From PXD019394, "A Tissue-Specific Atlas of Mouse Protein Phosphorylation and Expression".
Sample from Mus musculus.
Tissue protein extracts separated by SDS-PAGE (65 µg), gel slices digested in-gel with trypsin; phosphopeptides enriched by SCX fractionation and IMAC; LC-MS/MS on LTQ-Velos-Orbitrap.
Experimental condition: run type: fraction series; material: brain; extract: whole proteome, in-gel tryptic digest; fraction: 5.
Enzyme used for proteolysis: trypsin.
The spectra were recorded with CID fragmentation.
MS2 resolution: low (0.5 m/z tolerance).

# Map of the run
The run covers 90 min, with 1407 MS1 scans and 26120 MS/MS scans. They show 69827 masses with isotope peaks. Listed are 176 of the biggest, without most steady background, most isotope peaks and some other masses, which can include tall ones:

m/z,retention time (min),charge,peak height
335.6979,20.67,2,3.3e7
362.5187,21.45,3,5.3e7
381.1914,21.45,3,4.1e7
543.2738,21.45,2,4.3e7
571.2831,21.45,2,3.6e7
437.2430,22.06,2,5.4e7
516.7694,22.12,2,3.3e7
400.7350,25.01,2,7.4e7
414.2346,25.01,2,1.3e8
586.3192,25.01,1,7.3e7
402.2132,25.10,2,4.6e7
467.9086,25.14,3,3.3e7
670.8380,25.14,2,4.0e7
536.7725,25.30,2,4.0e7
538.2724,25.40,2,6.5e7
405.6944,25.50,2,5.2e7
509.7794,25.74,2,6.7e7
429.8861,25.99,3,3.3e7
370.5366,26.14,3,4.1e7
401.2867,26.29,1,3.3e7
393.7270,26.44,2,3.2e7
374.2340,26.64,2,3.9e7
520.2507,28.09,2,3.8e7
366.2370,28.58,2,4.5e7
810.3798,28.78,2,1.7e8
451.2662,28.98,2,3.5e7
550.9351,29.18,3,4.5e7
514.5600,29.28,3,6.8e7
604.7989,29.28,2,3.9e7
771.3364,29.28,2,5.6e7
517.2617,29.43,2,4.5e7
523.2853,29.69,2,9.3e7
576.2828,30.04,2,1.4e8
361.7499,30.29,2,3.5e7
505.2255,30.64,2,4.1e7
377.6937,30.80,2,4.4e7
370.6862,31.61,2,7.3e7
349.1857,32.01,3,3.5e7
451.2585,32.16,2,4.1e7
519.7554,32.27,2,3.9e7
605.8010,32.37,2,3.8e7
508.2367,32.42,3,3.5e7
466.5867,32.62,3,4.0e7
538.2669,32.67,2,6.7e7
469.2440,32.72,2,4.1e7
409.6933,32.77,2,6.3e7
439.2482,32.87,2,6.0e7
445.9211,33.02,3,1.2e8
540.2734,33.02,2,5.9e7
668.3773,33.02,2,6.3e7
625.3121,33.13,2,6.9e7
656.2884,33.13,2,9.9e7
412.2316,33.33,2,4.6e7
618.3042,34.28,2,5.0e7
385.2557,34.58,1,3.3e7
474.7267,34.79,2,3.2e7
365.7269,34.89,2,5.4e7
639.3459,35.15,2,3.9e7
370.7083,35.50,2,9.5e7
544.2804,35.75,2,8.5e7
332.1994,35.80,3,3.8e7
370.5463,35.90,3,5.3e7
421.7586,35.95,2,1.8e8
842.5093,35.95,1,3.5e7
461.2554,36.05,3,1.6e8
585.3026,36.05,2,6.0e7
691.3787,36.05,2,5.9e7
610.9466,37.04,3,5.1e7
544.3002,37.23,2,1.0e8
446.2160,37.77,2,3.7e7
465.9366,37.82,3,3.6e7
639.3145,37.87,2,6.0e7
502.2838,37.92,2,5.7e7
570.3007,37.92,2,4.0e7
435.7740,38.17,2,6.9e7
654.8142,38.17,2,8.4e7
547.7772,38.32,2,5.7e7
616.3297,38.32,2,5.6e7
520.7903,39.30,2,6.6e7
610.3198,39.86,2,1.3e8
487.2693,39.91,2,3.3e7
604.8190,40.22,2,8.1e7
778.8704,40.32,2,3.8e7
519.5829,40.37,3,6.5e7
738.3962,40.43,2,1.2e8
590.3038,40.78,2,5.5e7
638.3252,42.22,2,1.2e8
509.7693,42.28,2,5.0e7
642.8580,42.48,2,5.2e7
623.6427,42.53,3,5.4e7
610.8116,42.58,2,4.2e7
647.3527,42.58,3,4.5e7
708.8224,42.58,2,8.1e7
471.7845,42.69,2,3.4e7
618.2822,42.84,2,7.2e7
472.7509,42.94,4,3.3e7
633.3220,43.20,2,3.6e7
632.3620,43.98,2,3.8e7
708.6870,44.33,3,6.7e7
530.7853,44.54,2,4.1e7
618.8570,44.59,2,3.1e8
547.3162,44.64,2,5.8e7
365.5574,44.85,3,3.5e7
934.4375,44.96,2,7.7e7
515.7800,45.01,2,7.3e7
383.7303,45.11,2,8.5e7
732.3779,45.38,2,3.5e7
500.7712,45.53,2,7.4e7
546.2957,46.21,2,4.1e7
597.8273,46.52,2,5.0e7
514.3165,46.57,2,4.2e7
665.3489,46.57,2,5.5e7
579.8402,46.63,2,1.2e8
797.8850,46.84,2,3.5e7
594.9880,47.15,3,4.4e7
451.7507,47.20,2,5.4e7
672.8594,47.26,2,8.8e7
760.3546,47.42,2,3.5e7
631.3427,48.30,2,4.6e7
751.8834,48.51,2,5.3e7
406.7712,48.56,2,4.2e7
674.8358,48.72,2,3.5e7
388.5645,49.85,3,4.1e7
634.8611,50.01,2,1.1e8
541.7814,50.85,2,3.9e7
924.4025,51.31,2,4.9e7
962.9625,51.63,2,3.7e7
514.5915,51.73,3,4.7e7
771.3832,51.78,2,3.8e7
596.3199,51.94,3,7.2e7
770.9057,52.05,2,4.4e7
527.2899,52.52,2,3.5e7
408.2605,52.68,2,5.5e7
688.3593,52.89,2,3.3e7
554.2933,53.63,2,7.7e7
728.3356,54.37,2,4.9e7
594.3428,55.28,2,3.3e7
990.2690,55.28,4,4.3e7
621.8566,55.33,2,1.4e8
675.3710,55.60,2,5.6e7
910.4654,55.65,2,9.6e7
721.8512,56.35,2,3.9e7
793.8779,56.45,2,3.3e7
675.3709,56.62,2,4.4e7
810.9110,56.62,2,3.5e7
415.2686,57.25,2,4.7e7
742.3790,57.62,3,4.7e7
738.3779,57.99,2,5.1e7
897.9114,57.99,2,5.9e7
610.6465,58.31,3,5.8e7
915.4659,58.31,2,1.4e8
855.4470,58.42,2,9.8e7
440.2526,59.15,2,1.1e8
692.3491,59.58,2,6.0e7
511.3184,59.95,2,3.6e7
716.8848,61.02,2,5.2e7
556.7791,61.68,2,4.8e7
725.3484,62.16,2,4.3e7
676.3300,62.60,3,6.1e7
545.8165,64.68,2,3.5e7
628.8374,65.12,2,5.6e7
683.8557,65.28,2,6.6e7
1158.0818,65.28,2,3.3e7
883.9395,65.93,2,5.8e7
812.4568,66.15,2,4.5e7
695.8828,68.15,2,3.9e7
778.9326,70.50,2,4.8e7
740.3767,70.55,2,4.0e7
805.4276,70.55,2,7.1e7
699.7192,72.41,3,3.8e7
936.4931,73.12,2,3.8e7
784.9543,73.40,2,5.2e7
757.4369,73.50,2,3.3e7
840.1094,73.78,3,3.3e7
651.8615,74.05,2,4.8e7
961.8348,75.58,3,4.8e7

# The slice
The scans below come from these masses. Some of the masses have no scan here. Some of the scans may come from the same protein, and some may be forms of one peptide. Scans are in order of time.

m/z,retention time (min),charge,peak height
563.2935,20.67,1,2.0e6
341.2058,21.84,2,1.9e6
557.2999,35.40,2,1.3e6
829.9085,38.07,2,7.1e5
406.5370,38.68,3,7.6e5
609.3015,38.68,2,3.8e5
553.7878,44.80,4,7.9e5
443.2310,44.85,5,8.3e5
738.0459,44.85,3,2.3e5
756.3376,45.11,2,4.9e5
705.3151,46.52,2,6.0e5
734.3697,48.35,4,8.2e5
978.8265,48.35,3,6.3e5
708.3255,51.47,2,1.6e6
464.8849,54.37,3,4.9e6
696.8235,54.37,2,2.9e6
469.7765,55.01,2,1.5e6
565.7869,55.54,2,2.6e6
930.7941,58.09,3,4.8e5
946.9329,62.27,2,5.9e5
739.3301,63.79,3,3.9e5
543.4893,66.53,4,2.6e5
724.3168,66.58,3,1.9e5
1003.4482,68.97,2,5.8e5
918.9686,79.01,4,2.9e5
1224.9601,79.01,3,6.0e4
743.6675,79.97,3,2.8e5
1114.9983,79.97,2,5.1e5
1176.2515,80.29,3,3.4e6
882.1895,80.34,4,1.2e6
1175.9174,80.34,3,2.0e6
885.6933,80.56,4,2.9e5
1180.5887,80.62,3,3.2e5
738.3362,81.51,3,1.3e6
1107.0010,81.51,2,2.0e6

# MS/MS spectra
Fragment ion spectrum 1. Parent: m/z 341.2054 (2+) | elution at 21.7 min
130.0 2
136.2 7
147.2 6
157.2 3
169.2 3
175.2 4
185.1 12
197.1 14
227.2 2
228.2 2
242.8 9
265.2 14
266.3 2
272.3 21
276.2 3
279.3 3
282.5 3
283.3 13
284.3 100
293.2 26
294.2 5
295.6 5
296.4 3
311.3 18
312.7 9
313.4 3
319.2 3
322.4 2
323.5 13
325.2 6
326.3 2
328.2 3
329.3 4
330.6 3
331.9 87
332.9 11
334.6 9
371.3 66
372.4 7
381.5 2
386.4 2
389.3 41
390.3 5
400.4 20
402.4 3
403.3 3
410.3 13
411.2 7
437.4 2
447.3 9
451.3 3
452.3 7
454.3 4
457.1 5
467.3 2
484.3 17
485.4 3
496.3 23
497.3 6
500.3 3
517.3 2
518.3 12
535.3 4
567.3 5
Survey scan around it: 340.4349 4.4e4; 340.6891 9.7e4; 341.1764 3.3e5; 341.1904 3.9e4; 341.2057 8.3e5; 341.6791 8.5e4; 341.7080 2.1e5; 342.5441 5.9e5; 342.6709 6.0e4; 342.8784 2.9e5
Peak assignments:
| m/z | ion |
|---|---|
| 175.2 | y1+ +R |
| 272.3 | y2+ +P |
| 400.4 | y4+ +GA |
| 185.1 | b2+ +LA |
| 410.3 | b5+ +PGA |
| 331.9 | parent-H2O++ |
Best candidate: LAPGAPR [90%]
From: Constitutive coactivator of PPAR-gamma-like protein 2 (Fam120c, Q8C3F2) (or a close relative)

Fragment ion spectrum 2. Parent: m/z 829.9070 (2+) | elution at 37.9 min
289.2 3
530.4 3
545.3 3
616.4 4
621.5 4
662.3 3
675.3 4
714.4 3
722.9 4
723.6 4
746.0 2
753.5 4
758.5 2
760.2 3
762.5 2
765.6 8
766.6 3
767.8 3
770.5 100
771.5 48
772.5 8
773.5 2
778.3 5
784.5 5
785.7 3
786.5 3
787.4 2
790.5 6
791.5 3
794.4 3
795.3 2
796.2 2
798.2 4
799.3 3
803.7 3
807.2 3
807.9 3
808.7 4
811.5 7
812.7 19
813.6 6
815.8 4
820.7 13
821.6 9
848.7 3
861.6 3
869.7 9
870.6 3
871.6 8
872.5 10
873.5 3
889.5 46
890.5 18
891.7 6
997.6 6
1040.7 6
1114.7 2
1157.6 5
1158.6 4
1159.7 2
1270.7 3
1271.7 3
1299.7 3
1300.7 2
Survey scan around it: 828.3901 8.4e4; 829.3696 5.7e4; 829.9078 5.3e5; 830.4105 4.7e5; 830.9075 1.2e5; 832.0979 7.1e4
Peak assignments:
| m/z | ion |
|---|---|
| 289.2 | y2+ +NR |
| 545.3 | y5+ +NAA |
| 770.5 | y7+ +PQ |
| 869.7 | y8+ +V |
| 997.6 | y9+ +Q |
| 1157.6 | y10+ +C[Carbamidomethyl] |
| 1270.7 | y11+ +L |
| 722.9 | y12++ +C[Propionamide] |
| 662.3 | b5+ |
| 790.5 | b6+ +Q |
| 889.5 | b7+ +V |
| 1114.7 | b9+ +PQ |
| 1299.7 | b11+ +NA |
| 753.5 | y7-NH3+ |
| 871.6 | b7-H2O+ |
| 872.5 | b7-NH3+ |
| 762.5 | a6+ |
| 1271.7 | a11+ |
| 820.7 | parent-H2O++ |
| 771.5 | y7+ iso1 |
| 791.5 | b6+ iso1 |
| 870.6 | y8+ iso1 |
| 873.5 | b7-NH3+ iso1 |
| 890.5 | b7+ iso1 |
| 1158.6 | y10+ iso1 |
| 1300.7 | b11+ iso1 |
Best candidate: ITC[Propionamide]LC[Carbamidomethyl]QVPQNAANR [90%]
From: Alanine--tRNA ligase, cytoplasmic (Aars1, Q8BGQ7)

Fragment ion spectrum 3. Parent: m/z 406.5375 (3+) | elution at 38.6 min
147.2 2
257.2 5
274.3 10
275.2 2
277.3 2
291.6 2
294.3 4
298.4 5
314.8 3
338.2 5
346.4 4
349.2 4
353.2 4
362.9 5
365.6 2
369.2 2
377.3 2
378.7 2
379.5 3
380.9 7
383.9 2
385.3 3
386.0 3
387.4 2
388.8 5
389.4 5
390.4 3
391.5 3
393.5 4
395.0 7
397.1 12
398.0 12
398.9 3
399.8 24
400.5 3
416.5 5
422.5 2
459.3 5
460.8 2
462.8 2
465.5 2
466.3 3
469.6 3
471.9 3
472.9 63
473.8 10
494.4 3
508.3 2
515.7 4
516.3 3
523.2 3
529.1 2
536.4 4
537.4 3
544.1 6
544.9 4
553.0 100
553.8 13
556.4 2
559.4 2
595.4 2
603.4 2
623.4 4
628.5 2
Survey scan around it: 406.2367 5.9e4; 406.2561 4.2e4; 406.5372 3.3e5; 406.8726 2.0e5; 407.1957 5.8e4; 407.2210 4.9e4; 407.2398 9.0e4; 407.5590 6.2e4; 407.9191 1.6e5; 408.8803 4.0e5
Peak assignments:
| m/z | ion |
|---|---|
| 494.4 | y4+ |
| 623.4 | y5+ +E |
| 472.9 | y8++ +LAH |
| 553.0 | y9++ +C[Carbamidomethyl] |
| 274.3 | b2+ +IC[Carbamidomethyl] |
| 595.4 | b5+ +LAH |
Best candidate: IC[Carbamidomethyl]LAHEFAEK [99%]
From: Non-lysosomal glucosylceramidase (Gba2, Q69ZF3)

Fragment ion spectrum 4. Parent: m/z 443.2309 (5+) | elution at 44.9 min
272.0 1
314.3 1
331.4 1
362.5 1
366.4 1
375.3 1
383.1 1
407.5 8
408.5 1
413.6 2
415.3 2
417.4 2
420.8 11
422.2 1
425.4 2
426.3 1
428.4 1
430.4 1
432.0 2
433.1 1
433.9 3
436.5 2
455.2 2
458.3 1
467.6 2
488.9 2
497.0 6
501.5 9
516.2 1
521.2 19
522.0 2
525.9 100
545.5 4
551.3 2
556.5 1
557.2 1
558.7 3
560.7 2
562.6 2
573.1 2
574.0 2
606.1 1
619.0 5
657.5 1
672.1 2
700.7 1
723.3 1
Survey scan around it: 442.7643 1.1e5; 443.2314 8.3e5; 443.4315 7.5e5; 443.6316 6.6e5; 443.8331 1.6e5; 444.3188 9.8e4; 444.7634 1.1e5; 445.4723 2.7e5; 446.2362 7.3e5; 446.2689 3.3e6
Peak assignments:
| m/z | ion |
|---|---|
| 488.9 | y8++ |
| 545.5 | y9++ +L |
| 497.0 | b9++ |
| 619.0 | b11++ +ML |
Best candidate: LPSVHPHHSMLYPLSHGFR [90%]
From: UDP-N-acetylglucosamine--peptide N-acetylglucosaminyltransferase 110 kDa subunit (Ogt, Q8CGY8)

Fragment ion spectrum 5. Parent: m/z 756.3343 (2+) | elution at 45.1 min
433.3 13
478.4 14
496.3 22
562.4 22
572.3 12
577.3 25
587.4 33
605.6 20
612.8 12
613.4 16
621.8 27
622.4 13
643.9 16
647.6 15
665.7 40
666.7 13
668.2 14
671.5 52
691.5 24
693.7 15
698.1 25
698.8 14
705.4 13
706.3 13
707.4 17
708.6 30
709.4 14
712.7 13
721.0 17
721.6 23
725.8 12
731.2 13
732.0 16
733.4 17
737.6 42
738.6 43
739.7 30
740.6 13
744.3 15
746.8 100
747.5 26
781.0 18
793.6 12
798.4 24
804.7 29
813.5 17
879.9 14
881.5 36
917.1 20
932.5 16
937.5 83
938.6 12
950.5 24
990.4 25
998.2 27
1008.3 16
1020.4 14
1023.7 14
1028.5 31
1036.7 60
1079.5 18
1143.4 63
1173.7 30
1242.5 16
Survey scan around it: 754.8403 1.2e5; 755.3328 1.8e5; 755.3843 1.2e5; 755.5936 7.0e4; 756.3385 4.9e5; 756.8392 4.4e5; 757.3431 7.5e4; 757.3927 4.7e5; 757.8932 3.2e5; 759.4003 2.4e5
Peak assignments:
| m/z | ion |
|---|---|
| 433.3 | y3+ +EER |
| 562.4 | y4+ +E |
| 709.4 | y5+ +F |
| 881.5 | y7+ +N[Deamidated]G |
| 1028.5 | y8+ +M[Oxidation] |
| 1143.4 | y9+ +D |
| 572.3 | y9++ |
| 1242.5 | y10+ +V |
| 671.5 | y11++ +V |
| 950.5 | b9+ |
| 1079.5 | b10+ +E |
| 613.4 | b6-H2O+ |
| 932.5 | b9-H2O+ |
| 747.5 | parent-H2O++ |
Best candidate: GLVVDM[Oxidation]N[Deamidated]GFEEER [98%]
From: Alanine--tRNA ligase, cytoplasmic (Aars1, Q8BGQ7)

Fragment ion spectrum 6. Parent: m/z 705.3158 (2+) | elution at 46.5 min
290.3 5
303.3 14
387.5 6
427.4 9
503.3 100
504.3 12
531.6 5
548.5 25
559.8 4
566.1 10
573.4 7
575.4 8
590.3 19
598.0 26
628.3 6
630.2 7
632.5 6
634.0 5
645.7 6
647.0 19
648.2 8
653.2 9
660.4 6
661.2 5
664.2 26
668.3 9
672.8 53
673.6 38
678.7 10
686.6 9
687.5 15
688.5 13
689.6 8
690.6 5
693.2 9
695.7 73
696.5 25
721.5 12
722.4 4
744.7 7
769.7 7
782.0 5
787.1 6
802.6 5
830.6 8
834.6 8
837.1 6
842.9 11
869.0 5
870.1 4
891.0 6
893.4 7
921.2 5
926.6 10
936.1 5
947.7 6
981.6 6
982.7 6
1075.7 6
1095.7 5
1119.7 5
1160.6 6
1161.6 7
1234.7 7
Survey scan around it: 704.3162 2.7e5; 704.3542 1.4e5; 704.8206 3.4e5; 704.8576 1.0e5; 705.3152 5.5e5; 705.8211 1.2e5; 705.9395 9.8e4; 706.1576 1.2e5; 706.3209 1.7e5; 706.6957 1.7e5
Peak assignments:
| m/z | ion |
|---|---|
| 290.3 | y2+ +DR |
| 427.4 | y3+ +H |
| 590.3 | y4+ +Y |
| 721.5 | y5+ +M |
| 834.6 | y6+ +L |
| 981.6 | y7+ +M[Oxidation] |
| 1095.7 | y8+ +N |
| 548.5 | y8++ |
| 598.0 | y9++ +V |
| 575.4 | b5+ |
| 1119.7 | b9+ |
| 1234.7 | b10+ +D |
| 573.4 | y4-NH3+ |
| 802.6 | b7-NH3+ |
| 695.7 | parent-H2O++ |
| 722.4 | y5+ iso1 |
Best candidate: DVVNM[Oxidation]LMYHDR at M+1 [90%]
From: Glycogen phosphorylase, brain form (Pygb, Q8CI94)

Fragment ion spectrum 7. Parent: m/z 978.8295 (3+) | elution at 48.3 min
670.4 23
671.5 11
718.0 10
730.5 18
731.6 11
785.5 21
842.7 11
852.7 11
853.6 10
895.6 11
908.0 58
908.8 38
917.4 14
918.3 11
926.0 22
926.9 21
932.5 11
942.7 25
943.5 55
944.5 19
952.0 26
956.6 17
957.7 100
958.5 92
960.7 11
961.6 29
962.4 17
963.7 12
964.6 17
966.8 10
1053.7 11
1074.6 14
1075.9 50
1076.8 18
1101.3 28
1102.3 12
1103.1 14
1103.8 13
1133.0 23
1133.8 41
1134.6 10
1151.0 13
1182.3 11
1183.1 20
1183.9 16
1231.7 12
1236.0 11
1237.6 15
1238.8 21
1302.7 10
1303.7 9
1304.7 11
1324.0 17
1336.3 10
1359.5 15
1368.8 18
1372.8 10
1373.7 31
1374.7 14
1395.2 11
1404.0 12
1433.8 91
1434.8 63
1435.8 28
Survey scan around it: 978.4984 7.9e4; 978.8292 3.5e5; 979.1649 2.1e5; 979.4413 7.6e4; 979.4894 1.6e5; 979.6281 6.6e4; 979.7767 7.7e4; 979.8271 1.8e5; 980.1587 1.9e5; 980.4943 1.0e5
Peak assignments:
| m/z | ion |
|---|---|
| 730.5 | y7+ |
| 1074.6 | y10+ +TQD |
| 1237.6 | y11+ +Y |
| 1433.8 | y13+ +PV |
| 852.7 | y16++ +AAK |
| 917.4 | y17++ +E |
| 1075.9 | y20++ +GM[Oxidation]I |
| 1404.0 | y26++ |
| 670.4 | b6+ |
| 785.5 | b7+ +N[Deamidated] |
| 842.7 | b8+ +G |
| 1302.7 | b12+ |
| 1373.7 | b13+ +A |
| 1103.1 | b20++ |
| 1324.0 | b24++ |
| 1231.7 | b11+ or b22++ |
| 671.5 | b6+ iso1 |
| 1374.7 | b13+ iso1 |
| 1434.8 | y13+ iso1 |
Best candidate: KAEEIVN[Deamidated]GM[Oxidation]IEAAKPVYTQDC[Carbamidomethyl]PLAAAK [90%]
From: Alanine--tRNA ligase, cytoplasmic (Aars1, Q8BGQ7)

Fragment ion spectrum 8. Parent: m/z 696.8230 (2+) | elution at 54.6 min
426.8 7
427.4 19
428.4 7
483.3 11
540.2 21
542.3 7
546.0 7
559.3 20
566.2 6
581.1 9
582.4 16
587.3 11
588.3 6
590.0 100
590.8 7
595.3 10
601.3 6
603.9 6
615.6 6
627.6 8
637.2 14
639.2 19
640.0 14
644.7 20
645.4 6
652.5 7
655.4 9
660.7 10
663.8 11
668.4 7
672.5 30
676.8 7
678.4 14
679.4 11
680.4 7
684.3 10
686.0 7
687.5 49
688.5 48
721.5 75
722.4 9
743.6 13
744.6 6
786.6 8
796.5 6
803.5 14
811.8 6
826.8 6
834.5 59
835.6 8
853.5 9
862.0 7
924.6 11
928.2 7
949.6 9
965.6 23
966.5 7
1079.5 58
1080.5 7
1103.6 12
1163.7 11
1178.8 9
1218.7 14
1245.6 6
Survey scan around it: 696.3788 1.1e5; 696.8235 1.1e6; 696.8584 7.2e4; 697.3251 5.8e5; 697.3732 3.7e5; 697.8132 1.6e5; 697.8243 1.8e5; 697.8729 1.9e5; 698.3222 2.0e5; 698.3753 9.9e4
Peak assignments:
| m/z | ion |
|---|---|
| 427.4 | y3+ +HDR |
| 721.5 | y5+ +MY |
| 834.5 | y6+ +L |
| 965.6 | y7+ +M |
| 483.3 | y7++ |
| 1079.5 | y8+ +N |
| 1178.8 | y9+ +V |
| 590.0 | y9++ |
| 428.4 | b4+ |
| 559.3 | b5+ +M |
| 672.5 | b6+ +L |
| 803.5 | b7+ +M |
| 966.5 | b8+ +Y |
| 1103.6 | b9+ +H |
| 1218.7 | b10+ +D |
| 542.3 | b5-NH3+ |
| 655.4 | b6-NH3+ |
| 786.6 | b7-NH3+ |
| 949.6 | b8-NH3+ |
| 687.5 | parent-H2O++ |
| 722.4 | y5+ iso1 |
| 835.6 | y6+ iso1 |
| 1080.5 | y8+ iso1 |
Best candidate: DVVNMLMYHDR [99%]
From: Glycogen phosphorylase, brain form (Pygb, Q8CI94)

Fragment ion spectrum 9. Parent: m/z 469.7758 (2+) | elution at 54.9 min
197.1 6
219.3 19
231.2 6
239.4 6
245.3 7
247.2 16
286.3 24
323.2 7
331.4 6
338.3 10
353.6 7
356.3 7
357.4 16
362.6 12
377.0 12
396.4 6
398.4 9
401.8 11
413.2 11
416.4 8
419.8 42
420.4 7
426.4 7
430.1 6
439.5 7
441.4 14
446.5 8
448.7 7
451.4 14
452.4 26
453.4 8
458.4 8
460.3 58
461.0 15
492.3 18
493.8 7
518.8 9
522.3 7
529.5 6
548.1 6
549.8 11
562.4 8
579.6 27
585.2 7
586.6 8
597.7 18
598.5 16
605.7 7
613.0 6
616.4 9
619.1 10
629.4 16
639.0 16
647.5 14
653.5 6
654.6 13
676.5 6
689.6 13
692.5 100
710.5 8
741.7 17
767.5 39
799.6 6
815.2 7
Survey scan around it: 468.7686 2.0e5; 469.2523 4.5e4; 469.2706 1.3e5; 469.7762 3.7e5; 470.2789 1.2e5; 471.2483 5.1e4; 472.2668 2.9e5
Peak assignments:
| m/z | ion |
|---|---|
| 338.3 | y2+ +YR |
| 451.4 | y3+ +I |
| 579.6 | y4+ +Q |
| 692.5 | y5+ +L |
| 396.4 | y6++ +V |
| 247.2 | b2+ +FV |
| 562.4 | y4-NH3+ |
| 219.3 | a2+ |
| 461.0 | parent-H2O++ |
Best candidate: FVLQIYR [98%]
From: Non-lysosomal glucosylceramidase (Gba2, Q69ZF3)

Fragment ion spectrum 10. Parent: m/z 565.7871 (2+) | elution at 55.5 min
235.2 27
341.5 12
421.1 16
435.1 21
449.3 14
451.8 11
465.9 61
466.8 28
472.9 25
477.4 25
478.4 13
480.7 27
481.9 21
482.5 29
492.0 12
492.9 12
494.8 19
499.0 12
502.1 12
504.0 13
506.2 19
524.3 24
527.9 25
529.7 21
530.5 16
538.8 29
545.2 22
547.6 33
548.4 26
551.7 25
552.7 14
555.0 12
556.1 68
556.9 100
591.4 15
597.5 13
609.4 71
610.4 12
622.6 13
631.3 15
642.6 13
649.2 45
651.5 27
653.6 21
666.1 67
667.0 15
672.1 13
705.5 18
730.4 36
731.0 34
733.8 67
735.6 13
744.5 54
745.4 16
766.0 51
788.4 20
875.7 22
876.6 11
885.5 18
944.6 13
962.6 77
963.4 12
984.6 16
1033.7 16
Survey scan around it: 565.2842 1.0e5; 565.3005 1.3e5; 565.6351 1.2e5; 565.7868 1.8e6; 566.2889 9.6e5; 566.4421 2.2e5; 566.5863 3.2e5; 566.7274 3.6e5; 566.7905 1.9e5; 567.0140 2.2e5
Peak assignments:
| m/z | ion |
|---|---|
| 482.5 | y4+ |
| 597.5 | y5+ +D |
| 744.5 | y6+ +F |
| 875.7 | y7+ +M |
| 962.6 | y8+ +S |
| 1033.7 | y9+ +A |
| 649.2 | b6+ |
| 885.5 | b8+ +VH |
| 984.6 | b9+ +V |
| 631.3 | b6-H2O+ |
| 730.4 | b7-H2O+ |
| 556.9 | parent-H2O++ |
| 745.4 | y6+ iso1 |
| 876.6 | y7+ iso1 |
Best candidate: PASMFDVHVK [99%]
From: Glycogen phosphorylase, brain form (Pygb, Q8CI94)

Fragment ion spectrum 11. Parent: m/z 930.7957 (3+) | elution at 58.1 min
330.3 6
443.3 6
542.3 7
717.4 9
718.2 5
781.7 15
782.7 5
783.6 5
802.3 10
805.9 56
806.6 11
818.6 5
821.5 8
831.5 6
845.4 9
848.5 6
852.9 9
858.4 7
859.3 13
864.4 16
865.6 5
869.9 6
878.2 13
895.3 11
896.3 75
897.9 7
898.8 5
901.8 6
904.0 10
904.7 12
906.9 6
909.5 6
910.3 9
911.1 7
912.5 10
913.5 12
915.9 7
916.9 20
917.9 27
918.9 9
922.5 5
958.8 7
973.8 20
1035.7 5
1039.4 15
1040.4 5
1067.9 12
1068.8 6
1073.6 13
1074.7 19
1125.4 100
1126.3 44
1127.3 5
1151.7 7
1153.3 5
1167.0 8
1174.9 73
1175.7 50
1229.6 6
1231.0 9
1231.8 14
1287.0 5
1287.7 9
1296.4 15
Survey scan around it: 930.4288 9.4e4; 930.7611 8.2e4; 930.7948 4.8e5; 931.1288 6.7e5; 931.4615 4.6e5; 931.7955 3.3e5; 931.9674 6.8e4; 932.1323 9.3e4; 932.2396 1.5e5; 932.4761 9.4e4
Against scan 7, this peptide measures about 144.10 Da lighter. Recurring here: that scan's y10+, y16++ and y17++. Moved by the same mass: that scan's b13+ to 1229.6 (b12+ here).
Peak assignments:
| m/z | ion |
|---|---|
| 1074.7 | y10+ |
| 717.4 | y13++ +PVY |
| 781.7 | y14++ +K |
| 852.9 | y16++ +AA |
| 916.9 | y17++ +E |
| 1039.4 | y19++ +MI |
| 1067.9 | y20++ +G |
| 1125.4 | y21++ +N[Deamidated] |
| 1174.9 | y22++ +V |
| 1231.0 | y23++ +I |
| 864.4 | y24+++ +E |
| 330.3 | b3+ +AEE |
| 443.3 | b4+ +I |
| 542.3 | b5+ +V |
| 1229.6 | b12+ |
| 859.3 | b16++ |
| 909.5 | b17++ +T |
| 845.4 | y8+ or b8+ |
| 973.8 | y18++ or b18++ |
Best candidate: AEEIVN[Deamidated]GMIEAAKPVYTQDC[Carbamidomethyl]PLAAAK [75%] / none of these [25%]
From: Alanine--tRNA ligase, cytoplasmic (Aars1, Q8BGQ7), if the peptide is right

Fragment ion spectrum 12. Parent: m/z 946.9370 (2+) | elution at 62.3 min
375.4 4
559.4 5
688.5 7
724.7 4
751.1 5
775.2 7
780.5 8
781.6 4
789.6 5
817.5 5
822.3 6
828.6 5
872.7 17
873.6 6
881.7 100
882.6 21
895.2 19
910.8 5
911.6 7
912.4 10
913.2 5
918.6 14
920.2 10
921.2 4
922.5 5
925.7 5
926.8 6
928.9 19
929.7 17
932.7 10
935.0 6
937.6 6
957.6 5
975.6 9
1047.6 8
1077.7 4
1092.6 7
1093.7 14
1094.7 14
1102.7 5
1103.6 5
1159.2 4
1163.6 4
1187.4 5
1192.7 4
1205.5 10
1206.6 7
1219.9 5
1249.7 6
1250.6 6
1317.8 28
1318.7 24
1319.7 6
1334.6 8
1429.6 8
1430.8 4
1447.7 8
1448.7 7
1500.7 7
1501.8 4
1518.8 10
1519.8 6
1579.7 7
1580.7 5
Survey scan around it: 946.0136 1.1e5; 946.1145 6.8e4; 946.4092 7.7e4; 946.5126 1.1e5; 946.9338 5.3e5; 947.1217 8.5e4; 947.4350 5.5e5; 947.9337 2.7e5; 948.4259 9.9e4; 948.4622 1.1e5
Peak assignments:
| m/z | ion |
|---|---|
| 375.4 | y3+ +NEI |
| 559.4 | y5+ +LA |
| 817.5 | y7+ +EE |
| 918.6 | y8+ +T |
| 1047.6 | y9+ +E |
| 1579.7 | y15+ |
| 975.6 | b10+ |
| 1334.6 | b13+ +TEE |
| 1447.7 | b14+ +L |
| 1518.8 | b15+ +A |
| 828.6 | b9-H2O+ |
| 957.6 | b10-H2O+ |
| 1317.8 | b13-NH3+ |
| 1500.7 | b15-H2O+ |
| 881.7 | y17-H2O++ or b17++ |
| 1205.5 | b12+ or y11+ |
| 1318.7 | b13-NH3+ iso1 |
| 1448.7 | b14+ iso1 |
| 1519.8 | b15+ iso1 |
| 1580.7 | y15+ iso1 |
Best candidate: ITVN[Deamidated]GDSSAETEELANEI [55%] / none of these [45%]
From: N-alpha-acetyltransferase 15, NatA auxiliary subunit (Naa15, Q80UM3), if the peptide is right

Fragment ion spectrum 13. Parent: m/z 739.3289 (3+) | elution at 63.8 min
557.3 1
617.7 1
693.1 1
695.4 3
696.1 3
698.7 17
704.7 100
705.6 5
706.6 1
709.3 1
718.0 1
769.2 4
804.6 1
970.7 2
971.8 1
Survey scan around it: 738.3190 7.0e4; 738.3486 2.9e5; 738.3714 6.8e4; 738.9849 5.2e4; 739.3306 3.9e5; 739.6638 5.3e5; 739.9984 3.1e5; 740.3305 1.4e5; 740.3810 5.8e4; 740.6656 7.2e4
Peak assignments: -
Best candidate: no reliable match

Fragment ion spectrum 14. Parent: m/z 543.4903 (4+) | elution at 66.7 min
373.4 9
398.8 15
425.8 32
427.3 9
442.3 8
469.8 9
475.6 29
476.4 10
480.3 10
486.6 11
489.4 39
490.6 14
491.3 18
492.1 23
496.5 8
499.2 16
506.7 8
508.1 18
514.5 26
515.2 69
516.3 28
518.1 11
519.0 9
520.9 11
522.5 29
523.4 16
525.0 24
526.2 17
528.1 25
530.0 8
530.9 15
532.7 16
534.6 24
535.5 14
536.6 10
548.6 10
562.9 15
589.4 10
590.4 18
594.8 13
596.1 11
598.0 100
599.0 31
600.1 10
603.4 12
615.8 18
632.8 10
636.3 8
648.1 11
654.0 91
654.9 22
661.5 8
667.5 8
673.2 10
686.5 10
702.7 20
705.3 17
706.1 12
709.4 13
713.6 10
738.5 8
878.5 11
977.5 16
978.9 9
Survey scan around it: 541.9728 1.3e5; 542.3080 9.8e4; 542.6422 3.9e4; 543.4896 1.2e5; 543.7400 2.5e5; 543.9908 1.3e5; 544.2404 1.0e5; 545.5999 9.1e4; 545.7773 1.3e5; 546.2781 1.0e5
Peak assignments:
| m/z | ion |
|---|---|
| 427.3 | y3+ +HDR |
| 590.4 | y4+ +Y |
| 425.8 | y6++ +LM[Oxidation] |
| 548.6 | y8++ +NM |
| 598.0 | y9++ +V |
| 654.0 | y15+++ |
| 977.5 | b8+ |
| 489.4 | b8++ |
| 596.1 | b10++ +VN |
| 661.5 | b11++ +M |
| 530.0 | b9-H2O++ |
Best candidate: DPDC[Carbamidomethyl]FKDVVNMLM[Oxidation]YHDR [90%] / DPDC[Carbamidomethyl]FKDVVNM[Oxidation]LMYHDR [10%]
From: Glycogen phosphorylase, brain form (Pygb, Q8CI94)

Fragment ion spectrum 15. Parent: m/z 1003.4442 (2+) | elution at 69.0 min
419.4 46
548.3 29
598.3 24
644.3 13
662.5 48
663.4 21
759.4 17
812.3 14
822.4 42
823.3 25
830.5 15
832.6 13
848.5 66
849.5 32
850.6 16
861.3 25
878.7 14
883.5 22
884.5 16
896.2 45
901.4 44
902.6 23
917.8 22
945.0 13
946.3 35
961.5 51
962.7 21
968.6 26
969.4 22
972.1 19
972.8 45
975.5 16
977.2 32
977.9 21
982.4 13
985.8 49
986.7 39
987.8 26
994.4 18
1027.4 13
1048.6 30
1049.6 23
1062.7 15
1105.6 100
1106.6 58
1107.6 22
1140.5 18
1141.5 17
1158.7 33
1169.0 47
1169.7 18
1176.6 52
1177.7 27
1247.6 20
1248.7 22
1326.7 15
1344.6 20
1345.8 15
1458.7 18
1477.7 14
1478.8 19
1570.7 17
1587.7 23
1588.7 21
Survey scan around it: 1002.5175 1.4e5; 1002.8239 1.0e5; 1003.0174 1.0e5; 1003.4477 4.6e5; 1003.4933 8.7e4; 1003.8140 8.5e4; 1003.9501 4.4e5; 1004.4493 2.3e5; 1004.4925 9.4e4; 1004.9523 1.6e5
Peak assignments:
| m/z | ion |
|---|---|
| 419.4 | y3+ +PFR |
| 548.3 | y4+ +E |
| 662.5 | y5+ +N |
| 848.5 | y6+ +W |
| 961.5 | y7+ +L |
| 1048.6 | y8+ +S |
| 1105.6 | y9+ +G |
| 1176.6 | y10+ +A |
| 1247.6 | y11+ +A |
| 1477.7 | y13+ +DD |
| 832.6 | y15++ +GE |
| 946.3 | y18++ +GLG |
| 644.3 | b7+ |
| 759.4 | b8+ +D |
| 901.4 | b10+ +AA |
| 1158.7 | b13+ +GSL |
| 1344.6 | b14+ +W |
| 1458.7 | b15+ +N |
| 1587.7 | b16+ +E |
| 812.3 | b9-H2O+ |
| 1027.4 | b12-H2O+ |
| 1140.5 | b13-H2O+ |
| 1326.7 | b14-H2O+ |
| 1570.7 | b16-NH3+ |
| 830.5 | y6-H2O+ or b9+ |
| 994.4 | parent-H2O++ |
| 663.4 | y5+ iso1 |
| 849.5 | y6+ iso1 |
| 962.7 | y7+ iso1 |
| 1049.6 | y8+ iso1 |
| 1106.6 | y9+ iso1 |
| 1177.7 | y10+ iso1 |
| 1345.8 | b14+ iso1 |
Best candidate: N[Deamidated]GLGGEDDAAGSLWNEPFR [85%] / none of these [15%]
From: Non-lysosomal glucosylceramidase (Gba2, Q69ZF3)

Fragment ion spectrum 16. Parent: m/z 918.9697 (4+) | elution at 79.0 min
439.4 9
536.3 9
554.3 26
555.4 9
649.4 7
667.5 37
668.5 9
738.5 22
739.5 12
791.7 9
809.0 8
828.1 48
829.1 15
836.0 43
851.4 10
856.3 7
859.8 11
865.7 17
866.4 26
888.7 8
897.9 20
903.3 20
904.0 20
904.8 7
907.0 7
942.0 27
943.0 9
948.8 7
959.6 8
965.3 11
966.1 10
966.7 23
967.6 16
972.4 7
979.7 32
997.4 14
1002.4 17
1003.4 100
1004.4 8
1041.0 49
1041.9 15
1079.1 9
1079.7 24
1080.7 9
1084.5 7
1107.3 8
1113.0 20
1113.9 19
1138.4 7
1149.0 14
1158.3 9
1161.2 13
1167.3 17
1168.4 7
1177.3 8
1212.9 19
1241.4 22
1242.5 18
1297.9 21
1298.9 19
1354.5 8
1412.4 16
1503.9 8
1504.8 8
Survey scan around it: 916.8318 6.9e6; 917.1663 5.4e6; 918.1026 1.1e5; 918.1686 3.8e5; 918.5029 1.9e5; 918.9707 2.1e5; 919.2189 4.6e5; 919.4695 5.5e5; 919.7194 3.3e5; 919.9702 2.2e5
Peak assignments:
| m/z | ion |
|---|---|
| 439.4 | y3+ +TYR |
| 554.3 | y4+ +D |
| 667.5 | y5+ +I |
| 738.5 | y6+ +A |
| 1079.7 | y9+ +IDL |
| 791.7 | b16++ |
| 1149.0 | b21++ |
| 1212.9 | b22++ +Q |
| 809.0 | b22+++ |
| 1241.4 | b23++ +G |
| 828.1 | b23+++ |
| 1297.9 | b24++ +L |
| 865.7 | b24+++ |
| 1354.5 | b25++ +I |
| 979.7 | b27+++ +DL |
| 1503.9 | b28++ +A |
| 1041.0 | b29+++ +I |
| 1113.0 | b31+++ +DT |
| 1167.3 | b32+++ +Y |
| 649.4 | y5-H2O+ |
| 966.7 | y8+ or y16++ |
| 555.4 | y4+ iso1 |
| 668.5 | y5+ iso1 |
| 739.5 | y6+ iso1 |
| 1080.7 | y9+ iso1 |
Best candidate: ALSLSPNHAVVHGNLAC[Carbamidomethyl]VYYEQGLIDLAIDTYR [99%]
From: UDP-N-acetylglucosamine--peptide N-acetylglucosaminyltransferase 110 kDa subunit (Ogt, Q8CGY8)

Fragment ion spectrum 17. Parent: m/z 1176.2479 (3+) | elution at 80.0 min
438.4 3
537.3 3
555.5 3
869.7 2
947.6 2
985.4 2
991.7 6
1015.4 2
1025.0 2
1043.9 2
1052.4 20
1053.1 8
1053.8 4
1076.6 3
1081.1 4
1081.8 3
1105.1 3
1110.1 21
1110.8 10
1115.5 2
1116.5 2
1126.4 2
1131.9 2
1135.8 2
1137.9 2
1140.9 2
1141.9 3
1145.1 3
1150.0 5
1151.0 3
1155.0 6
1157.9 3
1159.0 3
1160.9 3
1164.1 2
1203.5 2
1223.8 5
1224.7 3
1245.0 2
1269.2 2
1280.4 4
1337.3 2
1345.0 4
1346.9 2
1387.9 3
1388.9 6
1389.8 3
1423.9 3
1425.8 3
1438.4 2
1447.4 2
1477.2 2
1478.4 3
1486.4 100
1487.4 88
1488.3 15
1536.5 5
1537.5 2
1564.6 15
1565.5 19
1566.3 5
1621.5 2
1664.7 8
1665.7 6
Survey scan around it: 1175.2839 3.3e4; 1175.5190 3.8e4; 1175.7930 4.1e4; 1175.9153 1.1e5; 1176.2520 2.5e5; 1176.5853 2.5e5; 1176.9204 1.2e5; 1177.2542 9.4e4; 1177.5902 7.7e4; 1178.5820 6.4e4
Peak assignments: -
Best candidate: unassigned

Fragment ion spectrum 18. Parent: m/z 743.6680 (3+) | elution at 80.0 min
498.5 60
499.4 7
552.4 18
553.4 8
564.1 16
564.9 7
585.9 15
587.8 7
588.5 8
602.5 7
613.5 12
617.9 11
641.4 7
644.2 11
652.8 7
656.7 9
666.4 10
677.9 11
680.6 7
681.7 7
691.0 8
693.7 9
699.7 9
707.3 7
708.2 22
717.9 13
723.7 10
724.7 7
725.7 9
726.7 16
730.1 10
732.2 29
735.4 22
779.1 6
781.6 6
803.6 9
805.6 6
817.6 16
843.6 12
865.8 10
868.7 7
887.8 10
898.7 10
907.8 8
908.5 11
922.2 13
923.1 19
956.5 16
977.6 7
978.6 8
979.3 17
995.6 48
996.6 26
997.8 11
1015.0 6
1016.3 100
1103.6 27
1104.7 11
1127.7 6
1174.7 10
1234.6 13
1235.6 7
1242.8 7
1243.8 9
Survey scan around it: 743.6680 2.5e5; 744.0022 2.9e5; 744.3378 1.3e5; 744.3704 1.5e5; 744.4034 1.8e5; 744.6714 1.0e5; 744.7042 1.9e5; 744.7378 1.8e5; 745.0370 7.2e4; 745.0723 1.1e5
Peak assignments:
| m/z | ion |
|---|---|
| 588.5 | y5+ |
| 735.4 | y6+ +F |
| 898.7 | y7+ +Y |
| 995.6 | y8+ +P |
| 498.5 | y8++ |
| 564.1 | y9++ +M |
| 956.5 | b8+ |
| 1103.6 | b9+ +F |
| 552.4 | b9++ |
| 1234.6 | b10+ +M |
| 617.9 | b10++ |
| 666.4 | b11++ +P |
| 977.6 | y8-H2O+ |
| 978.6 | y8-NH3+ |
| 996.6 | y8+ iso1 |
| 1104.7 | b9+ iso1 |
| 1235.6 | b10+ iso1 |
Best candidate: M[Oxidation]SNYDTDLFMPYFEAIQK [90%]
From: Alanine--tRNA ligase, cytoplasmic (Aars1, Q8BGQ7)

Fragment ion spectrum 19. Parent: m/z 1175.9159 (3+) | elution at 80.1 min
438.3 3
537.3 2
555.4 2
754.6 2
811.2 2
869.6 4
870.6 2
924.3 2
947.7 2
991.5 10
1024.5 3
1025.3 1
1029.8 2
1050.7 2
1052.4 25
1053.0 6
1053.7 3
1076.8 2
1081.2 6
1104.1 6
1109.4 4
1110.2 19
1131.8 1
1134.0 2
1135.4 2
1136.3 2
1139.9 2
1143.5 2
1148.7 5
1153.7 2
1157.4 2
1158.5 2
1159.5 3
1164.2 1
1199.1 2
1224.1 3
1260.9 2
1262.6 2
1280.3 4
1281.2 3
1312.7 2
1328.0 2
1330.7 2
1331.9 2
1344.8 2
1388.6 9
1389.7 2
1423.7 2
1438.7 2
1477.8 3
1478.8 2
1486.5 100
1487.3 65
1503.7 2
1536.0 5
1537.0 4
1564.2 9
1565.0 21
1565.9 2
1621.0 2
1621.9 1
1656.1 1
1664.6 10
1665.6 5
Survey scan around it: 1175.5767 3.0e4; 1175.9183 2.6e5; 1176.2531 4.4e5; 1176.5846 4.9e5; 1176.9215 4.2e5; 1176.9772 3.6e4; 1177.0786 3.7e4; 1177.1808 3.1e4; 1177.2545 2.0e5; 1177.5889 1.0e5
Peak assignments:
| m/z | ion |
|---|---|
| 1052.4 | y20++ |
| 1109.4 | y21++ +D |
| 1280.3 | y24++ +LLD |
| 1344.8 | y25++ +E |
| 1388.6 | y26++ +S |
| 1486.5 | y28++ +PV |
| 991.5 | y28+++ |
| 1536.0 | y29++ +V |
| 1024.5 | y29+++ |
| 1564.2 | y30++ +G |
| 1081.2 | y31+++ +I |
| 1664.6 | y32++ +S |
| 869.6 | b17++ |
| 438.3 | b5-H2O+ |
| 537.3 | b6-H2O+ |
Best candidate: VVSIGVPVSELLDDPC[Carbamidomethyl]GPAGSLTSVEFC[Carbamidomethyl]GGTHLR [90%]
From: Alanine--tRNA ligase, cytoplasmic (Aars1, Q8BGQ7)

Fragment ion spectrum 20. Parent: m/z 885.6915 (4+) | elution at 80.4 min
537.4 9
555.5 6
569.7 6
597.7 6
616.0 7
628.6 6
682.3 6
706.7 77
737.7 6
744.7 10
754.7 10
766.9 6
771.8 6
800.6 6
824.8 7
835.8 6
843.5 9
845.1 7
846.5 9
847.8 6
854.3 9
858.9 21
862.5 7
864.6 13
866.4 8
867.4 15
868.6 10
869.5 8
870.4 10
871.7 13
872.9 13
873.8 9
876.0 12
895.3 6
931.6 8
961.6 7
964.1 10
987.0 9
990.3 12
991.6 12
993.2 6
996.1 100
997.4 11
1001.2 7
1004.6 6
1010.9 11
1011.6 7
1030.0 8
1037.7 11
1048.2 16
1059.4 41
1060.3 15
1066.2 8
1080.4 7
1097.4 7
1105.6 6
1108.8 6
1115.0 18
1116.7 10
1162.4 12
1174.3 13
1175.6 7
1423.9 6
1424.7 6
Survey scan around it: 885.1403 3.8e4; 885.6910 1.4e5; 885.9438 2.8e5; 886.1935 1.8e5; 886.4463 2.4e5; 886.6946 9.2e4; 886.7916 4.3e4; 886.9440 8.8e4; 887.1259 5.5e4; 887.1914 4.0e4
Peak assignments:
| m/z | ion |
|---|---|
| 800.6 | y7+ |
| 682.3 | y12++ |
| 846.5 | y16++ |
| 1010.9 | y19++ +C[Propionamide]GP |
| 1059.4 | y20++ +P |
| 706.7 | y20+++ |
| 1116.7 | y21++ +D |
| 996.1 | y28+++ |
| 1048.2 | y30+++ +GV |
| 555.5 | b6+ |
| 1423.9 | b14+ |
| 537.4 | b6-H2O+ |
| 867.4 | b17-H2O++ |
| 1174.3 | y22++ or b24-H2O++ |
| 1424.7 | b14+ iso1 |
Best candidate: VVSIGVPVSELLDDPC[Propionamide]GPAGSLTSVEFC[Carbamidomethyl]GGTHLR [35%] / none of these [65%]
From: Alanine--tRNA ligase, cytoplasmic (Aars1, Q8BGQ7), if the peptide is right

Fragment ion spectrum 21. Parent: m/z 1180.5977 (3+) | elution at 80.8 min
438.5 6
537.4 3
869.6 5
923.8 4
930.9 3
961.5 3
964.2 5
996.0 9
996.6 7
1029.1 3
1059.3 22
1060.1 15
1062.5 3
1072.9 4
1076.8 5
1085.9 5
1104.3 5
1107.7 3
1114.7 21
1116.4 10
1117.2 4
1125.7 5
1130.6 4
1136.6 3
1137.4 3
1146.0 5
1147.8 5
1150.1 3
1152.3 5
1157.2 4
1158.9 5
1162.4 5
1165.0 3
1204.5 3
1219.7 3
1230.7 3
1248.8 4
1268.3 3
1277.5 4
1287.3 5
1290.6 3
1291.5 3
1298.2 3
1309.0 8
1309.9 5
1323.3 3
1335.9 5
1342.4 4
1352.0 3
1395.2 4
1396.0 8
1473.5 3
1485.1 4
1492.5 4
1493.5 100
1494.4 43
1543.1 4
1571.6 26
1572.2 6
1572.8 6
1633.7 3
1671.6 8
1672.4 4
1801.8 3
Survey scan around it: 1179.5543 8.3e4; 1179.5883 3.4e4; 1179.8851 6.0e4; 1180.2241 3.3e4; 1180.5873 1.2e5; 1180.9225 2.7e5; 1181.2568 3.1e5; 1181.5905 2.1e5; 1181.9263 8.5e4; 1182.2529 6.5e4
Peak assignments:
| m/z | ion |
|---|---|
| 961.5 | y8+ |
| 1059.3 | y20++ |
| 1116.4 | y21++ +D |
| 1230.7 | y23++ +LD |
| 1287.3 | y24++ +L |
| 1395.2 | y26++ +SE |
| 1493.5 | y28++ +PV |
| 996.0 | y28+++ |
| 1571.6 | y30++ +GV |
| 1671.6 | y32++ +SI |
| 1114.7 | y32+++ |
| 869.6 | b17++ |
| 1062.5 | b11-H2O+ |
Best candidate: VVSIGVPVSELLDDPC[Carbamidomethyl]GPAGSLTSVEFC[Propionamide]GGTHLR [35%] / none of these [65%]
From: Alanine--tRNA ligase, cytoplasmic (Aars1, Q8BGQ7), if the peptide is right

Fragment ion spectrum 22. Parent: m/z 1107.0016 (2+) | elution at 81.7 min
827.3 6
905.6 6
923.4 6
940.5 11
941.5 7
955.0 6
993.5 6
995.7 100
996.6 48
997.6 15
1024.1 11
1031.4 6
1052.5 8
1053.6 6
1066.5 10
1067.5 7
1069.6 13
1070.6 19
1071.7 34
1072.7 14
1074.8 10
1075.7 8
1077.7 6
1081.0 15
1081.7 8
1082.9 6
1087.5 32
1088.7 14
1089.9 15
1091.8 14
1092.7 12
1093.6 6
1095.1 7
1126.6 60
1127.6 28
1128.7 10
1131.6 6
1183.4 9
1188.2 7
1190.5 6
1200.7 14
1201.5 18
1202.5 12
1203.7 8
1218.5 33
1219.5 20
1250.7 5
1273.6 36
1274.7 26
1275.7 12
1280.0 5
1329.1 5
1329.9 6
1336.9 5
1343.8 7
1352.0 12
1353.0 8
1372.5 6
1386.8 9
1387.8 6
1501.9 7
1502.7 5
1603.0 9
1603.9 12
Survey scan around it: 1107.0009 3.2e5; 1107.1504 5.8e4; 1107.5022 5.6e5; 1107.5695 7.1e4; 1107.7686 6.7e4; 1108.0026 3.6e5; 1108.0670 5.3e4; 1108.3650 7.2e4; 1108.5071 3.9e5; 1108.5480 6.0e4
Relative to scan 18, this peptide measures about 15.99 Da lighter. Recurring here: that scan's y8+. Shifted by that mass: scan 18's b8+ to 940.5, b9+ to 1087.5, b10+ to 1218.5.
Peak assignments:
| m/z | ion |
|---|---|
| 995.7 | y8+ |
| 1126.6 | y9+ +M |
| 1273.6 | y10+ +F |
| 1386.8 | y11+ +L |
| 1501.9 | y12+ +D |
| 1603.0 | y13+ +T |
| 827.3 | b7+ |
| 940.5 | b8+ +L |
| 1087.5 | b9+ +F |
| 1218.5 | b10+ +M |
| 923.4 | b8-NH3+ |
| 1069.6 | b9-H2O+ |
| 1070.6 | b9-NH3+ |
| 1200.7 | b10-H2O+ |
| 1201.5 | b10-NH3+ |
| 941.5 | b8+ iso1 |
| 996.6 | y8+ iso1 |
| 1127.6 | y9+ iso1 |
| 1202.5 | b10-NH3+ iso1 |
| 1219.5 | b10+ iso1 |
| 1274.7 | y10+ iso1 |
| 1387.8 | y11+ iso1 |
| 1502.7 | y12+ iso1 |
| 1603.9 | y13+ iso1 |
Best candidate: MSNYDTDLFMPYFEAIQK [90%]
From: Alanine--tRNA ligase, cytoplasmic (Aars1, Q8BGQ7)

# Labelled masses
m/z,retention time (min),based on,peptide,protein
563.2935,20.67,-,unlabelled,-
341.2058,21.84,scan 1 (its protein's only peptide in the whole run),LAPGAPR,Fam120c (or a close relative) (rests on one peptide)
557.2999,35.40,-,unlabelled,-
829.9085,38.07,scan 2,ITC[Propionamide]LC[Carbamidomethyl]QVPQNAANR,Aars1
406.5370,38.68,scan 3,IC[Carbamidomethyl]LAHEFAEK,Gba2
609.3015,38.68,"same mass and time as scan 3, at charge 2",IC[Carbamidomethyl]LAHEFAEK,Gba2
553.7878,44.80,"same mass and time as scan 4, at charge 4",LPSVHPHHSMLYPLSHGFR,Ogt
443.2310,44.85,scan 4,LPSVHPHHSMLYPLSHGFR,Ogt
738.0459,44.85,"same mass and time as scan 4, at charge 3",LPSVHPHHSMLYPLSHGFR,Ogt
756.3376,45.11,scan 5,GLVVDM[Oxidation]N[Deamidated]GFEEER,Aars1
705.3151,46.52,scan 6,DVVNM[Oxidation]LMYHDR at M+1,Pygb
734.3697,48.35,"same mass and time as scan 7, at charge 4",KAEEIVN[Deamidated]GM[Oxidation]IEAAKPVYTQDC[Carbamidomethyl]PLAAAK,Aars1
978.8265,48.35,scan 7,KAEEIVN[Deamidated]GM[Oxidation]IEAAKPVYTQDC[Carbamidomethyl]PLAAAK,Aars1
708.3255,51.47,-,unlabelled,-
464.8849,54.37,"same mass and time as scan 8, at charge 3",DVVNMLMYHDR,Pygb
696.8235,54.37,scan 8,DVVNMLMYHDR,Pygb
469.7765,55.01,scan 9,FVLQIYR,Gba2
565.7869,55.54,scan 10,PASMFDVHVK,Pygb
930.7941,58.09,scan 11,AEEIVN[Deamidated]GMIEAAKPVYTQDC[Carbamidomethyl]PLAAAK (uncertain),"Aars1, if the peptide is right"
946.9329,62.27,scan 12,ITVN[Deamidated]GDSSAETEELANEI (uncertain),"Naa15, if the peptide is right"
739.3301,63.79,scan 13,unlabelled,-
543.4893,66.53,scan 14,DPDC[Carbamidomethyl]FKDVVNMLM[Oxidation]YHDR (site uncertain),Pygb
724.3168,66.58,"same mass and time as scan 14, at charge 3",DPDC[Carbamidomethyl]FKDVVNMLM[Oxidation]YHDR (site uncertain),Pygb
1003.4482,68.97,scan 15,N[Deamidated]GLGGEDDAAGSLWNEPFR,Gba2
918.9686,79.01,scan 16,ALSLSPNHAVVHGNLAC[Carbamidomethyl]VYYEQGLIDLAIDTYR,Ogt
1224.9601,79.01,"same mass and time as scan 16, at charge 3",ALSLSPNHAVVHGNLAC[Carbamidomethyl]VYYEQGLIDLAIDTYR,Ogt
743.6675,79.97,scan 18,M[Oxidation]SNYDTDLFMPYFEAIQK,Aars1
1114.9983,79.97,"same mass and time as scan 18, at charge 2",M[Oxidation]SNYDTDLFMPYFEAIQK,Aars1
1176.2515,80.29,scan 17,unlabelled,-
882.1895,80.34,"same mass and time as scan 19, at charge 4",VVSIGVPVSELLDDPC[Carbamidomethyl]GPAGSLTSVEFC[Carbamidomethyl]GGTHLR,Aars1
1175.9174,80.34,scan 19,VVSIGVPVSELLDDPC[Carbamidomethyl]GPAGSLTSVEFC[Carbamidomethyl]GGTHLR,Aars1
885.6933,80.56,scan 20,VVSIGVPVSELLDDPC[Propionamide]GPAGSLTSVEFC[Carbamidomethyl]GGTHLR (only a guess),"Aars1, if the peptide is right"
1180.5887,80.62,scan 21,VVSIGVPVSELLDDPC[Carbamidomethyl]GPAGSLTSVEFC[Propionamide]GGTHLR (only a guess),"Aars1, if the peptide is right"
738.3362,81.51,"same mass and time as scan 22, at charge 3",MSNYDTDLFMPYFEAIQK,Aars1
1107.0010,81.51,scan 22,MSNYDTDLFMPYFEAIQK,Aars1

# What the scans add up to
- Scans 2, 5, 7, 18, 19 and 22: 5 peptides of Alanine--tRNA ligase, cytoplasmic (Aars1, Q8BGQ7). These scans cover residues 255-272, 433-445, 651-677, 696-729 and 899-912 of its 968 residues. Scans 11, 20 and 21 may belong here too.
- Scans 3, 9 and 15: 3 peptides of Non-lysosomal glucosylceramidase (Gba2, Q69ZF3). These scans cover residues 79-88, 284-302 and 615-621 of its 918 residues.
- Scans 4 and 16: 2 peptides of UDP-N-acetylglucosamine--peptide N-acetylglucosaminyltransferase 110 kDa subunit (Ogt, Q8CGY8). These scans cover residues 251-283 and 502-520 of its 1046 residues.
- Scans 6, 8, 10 and 14: 3 peptides of Glycogen phosphorylase, brain form (Pygb, Q8CI94). These scans cover residues 560-569 and 755-771 of its 843 residues.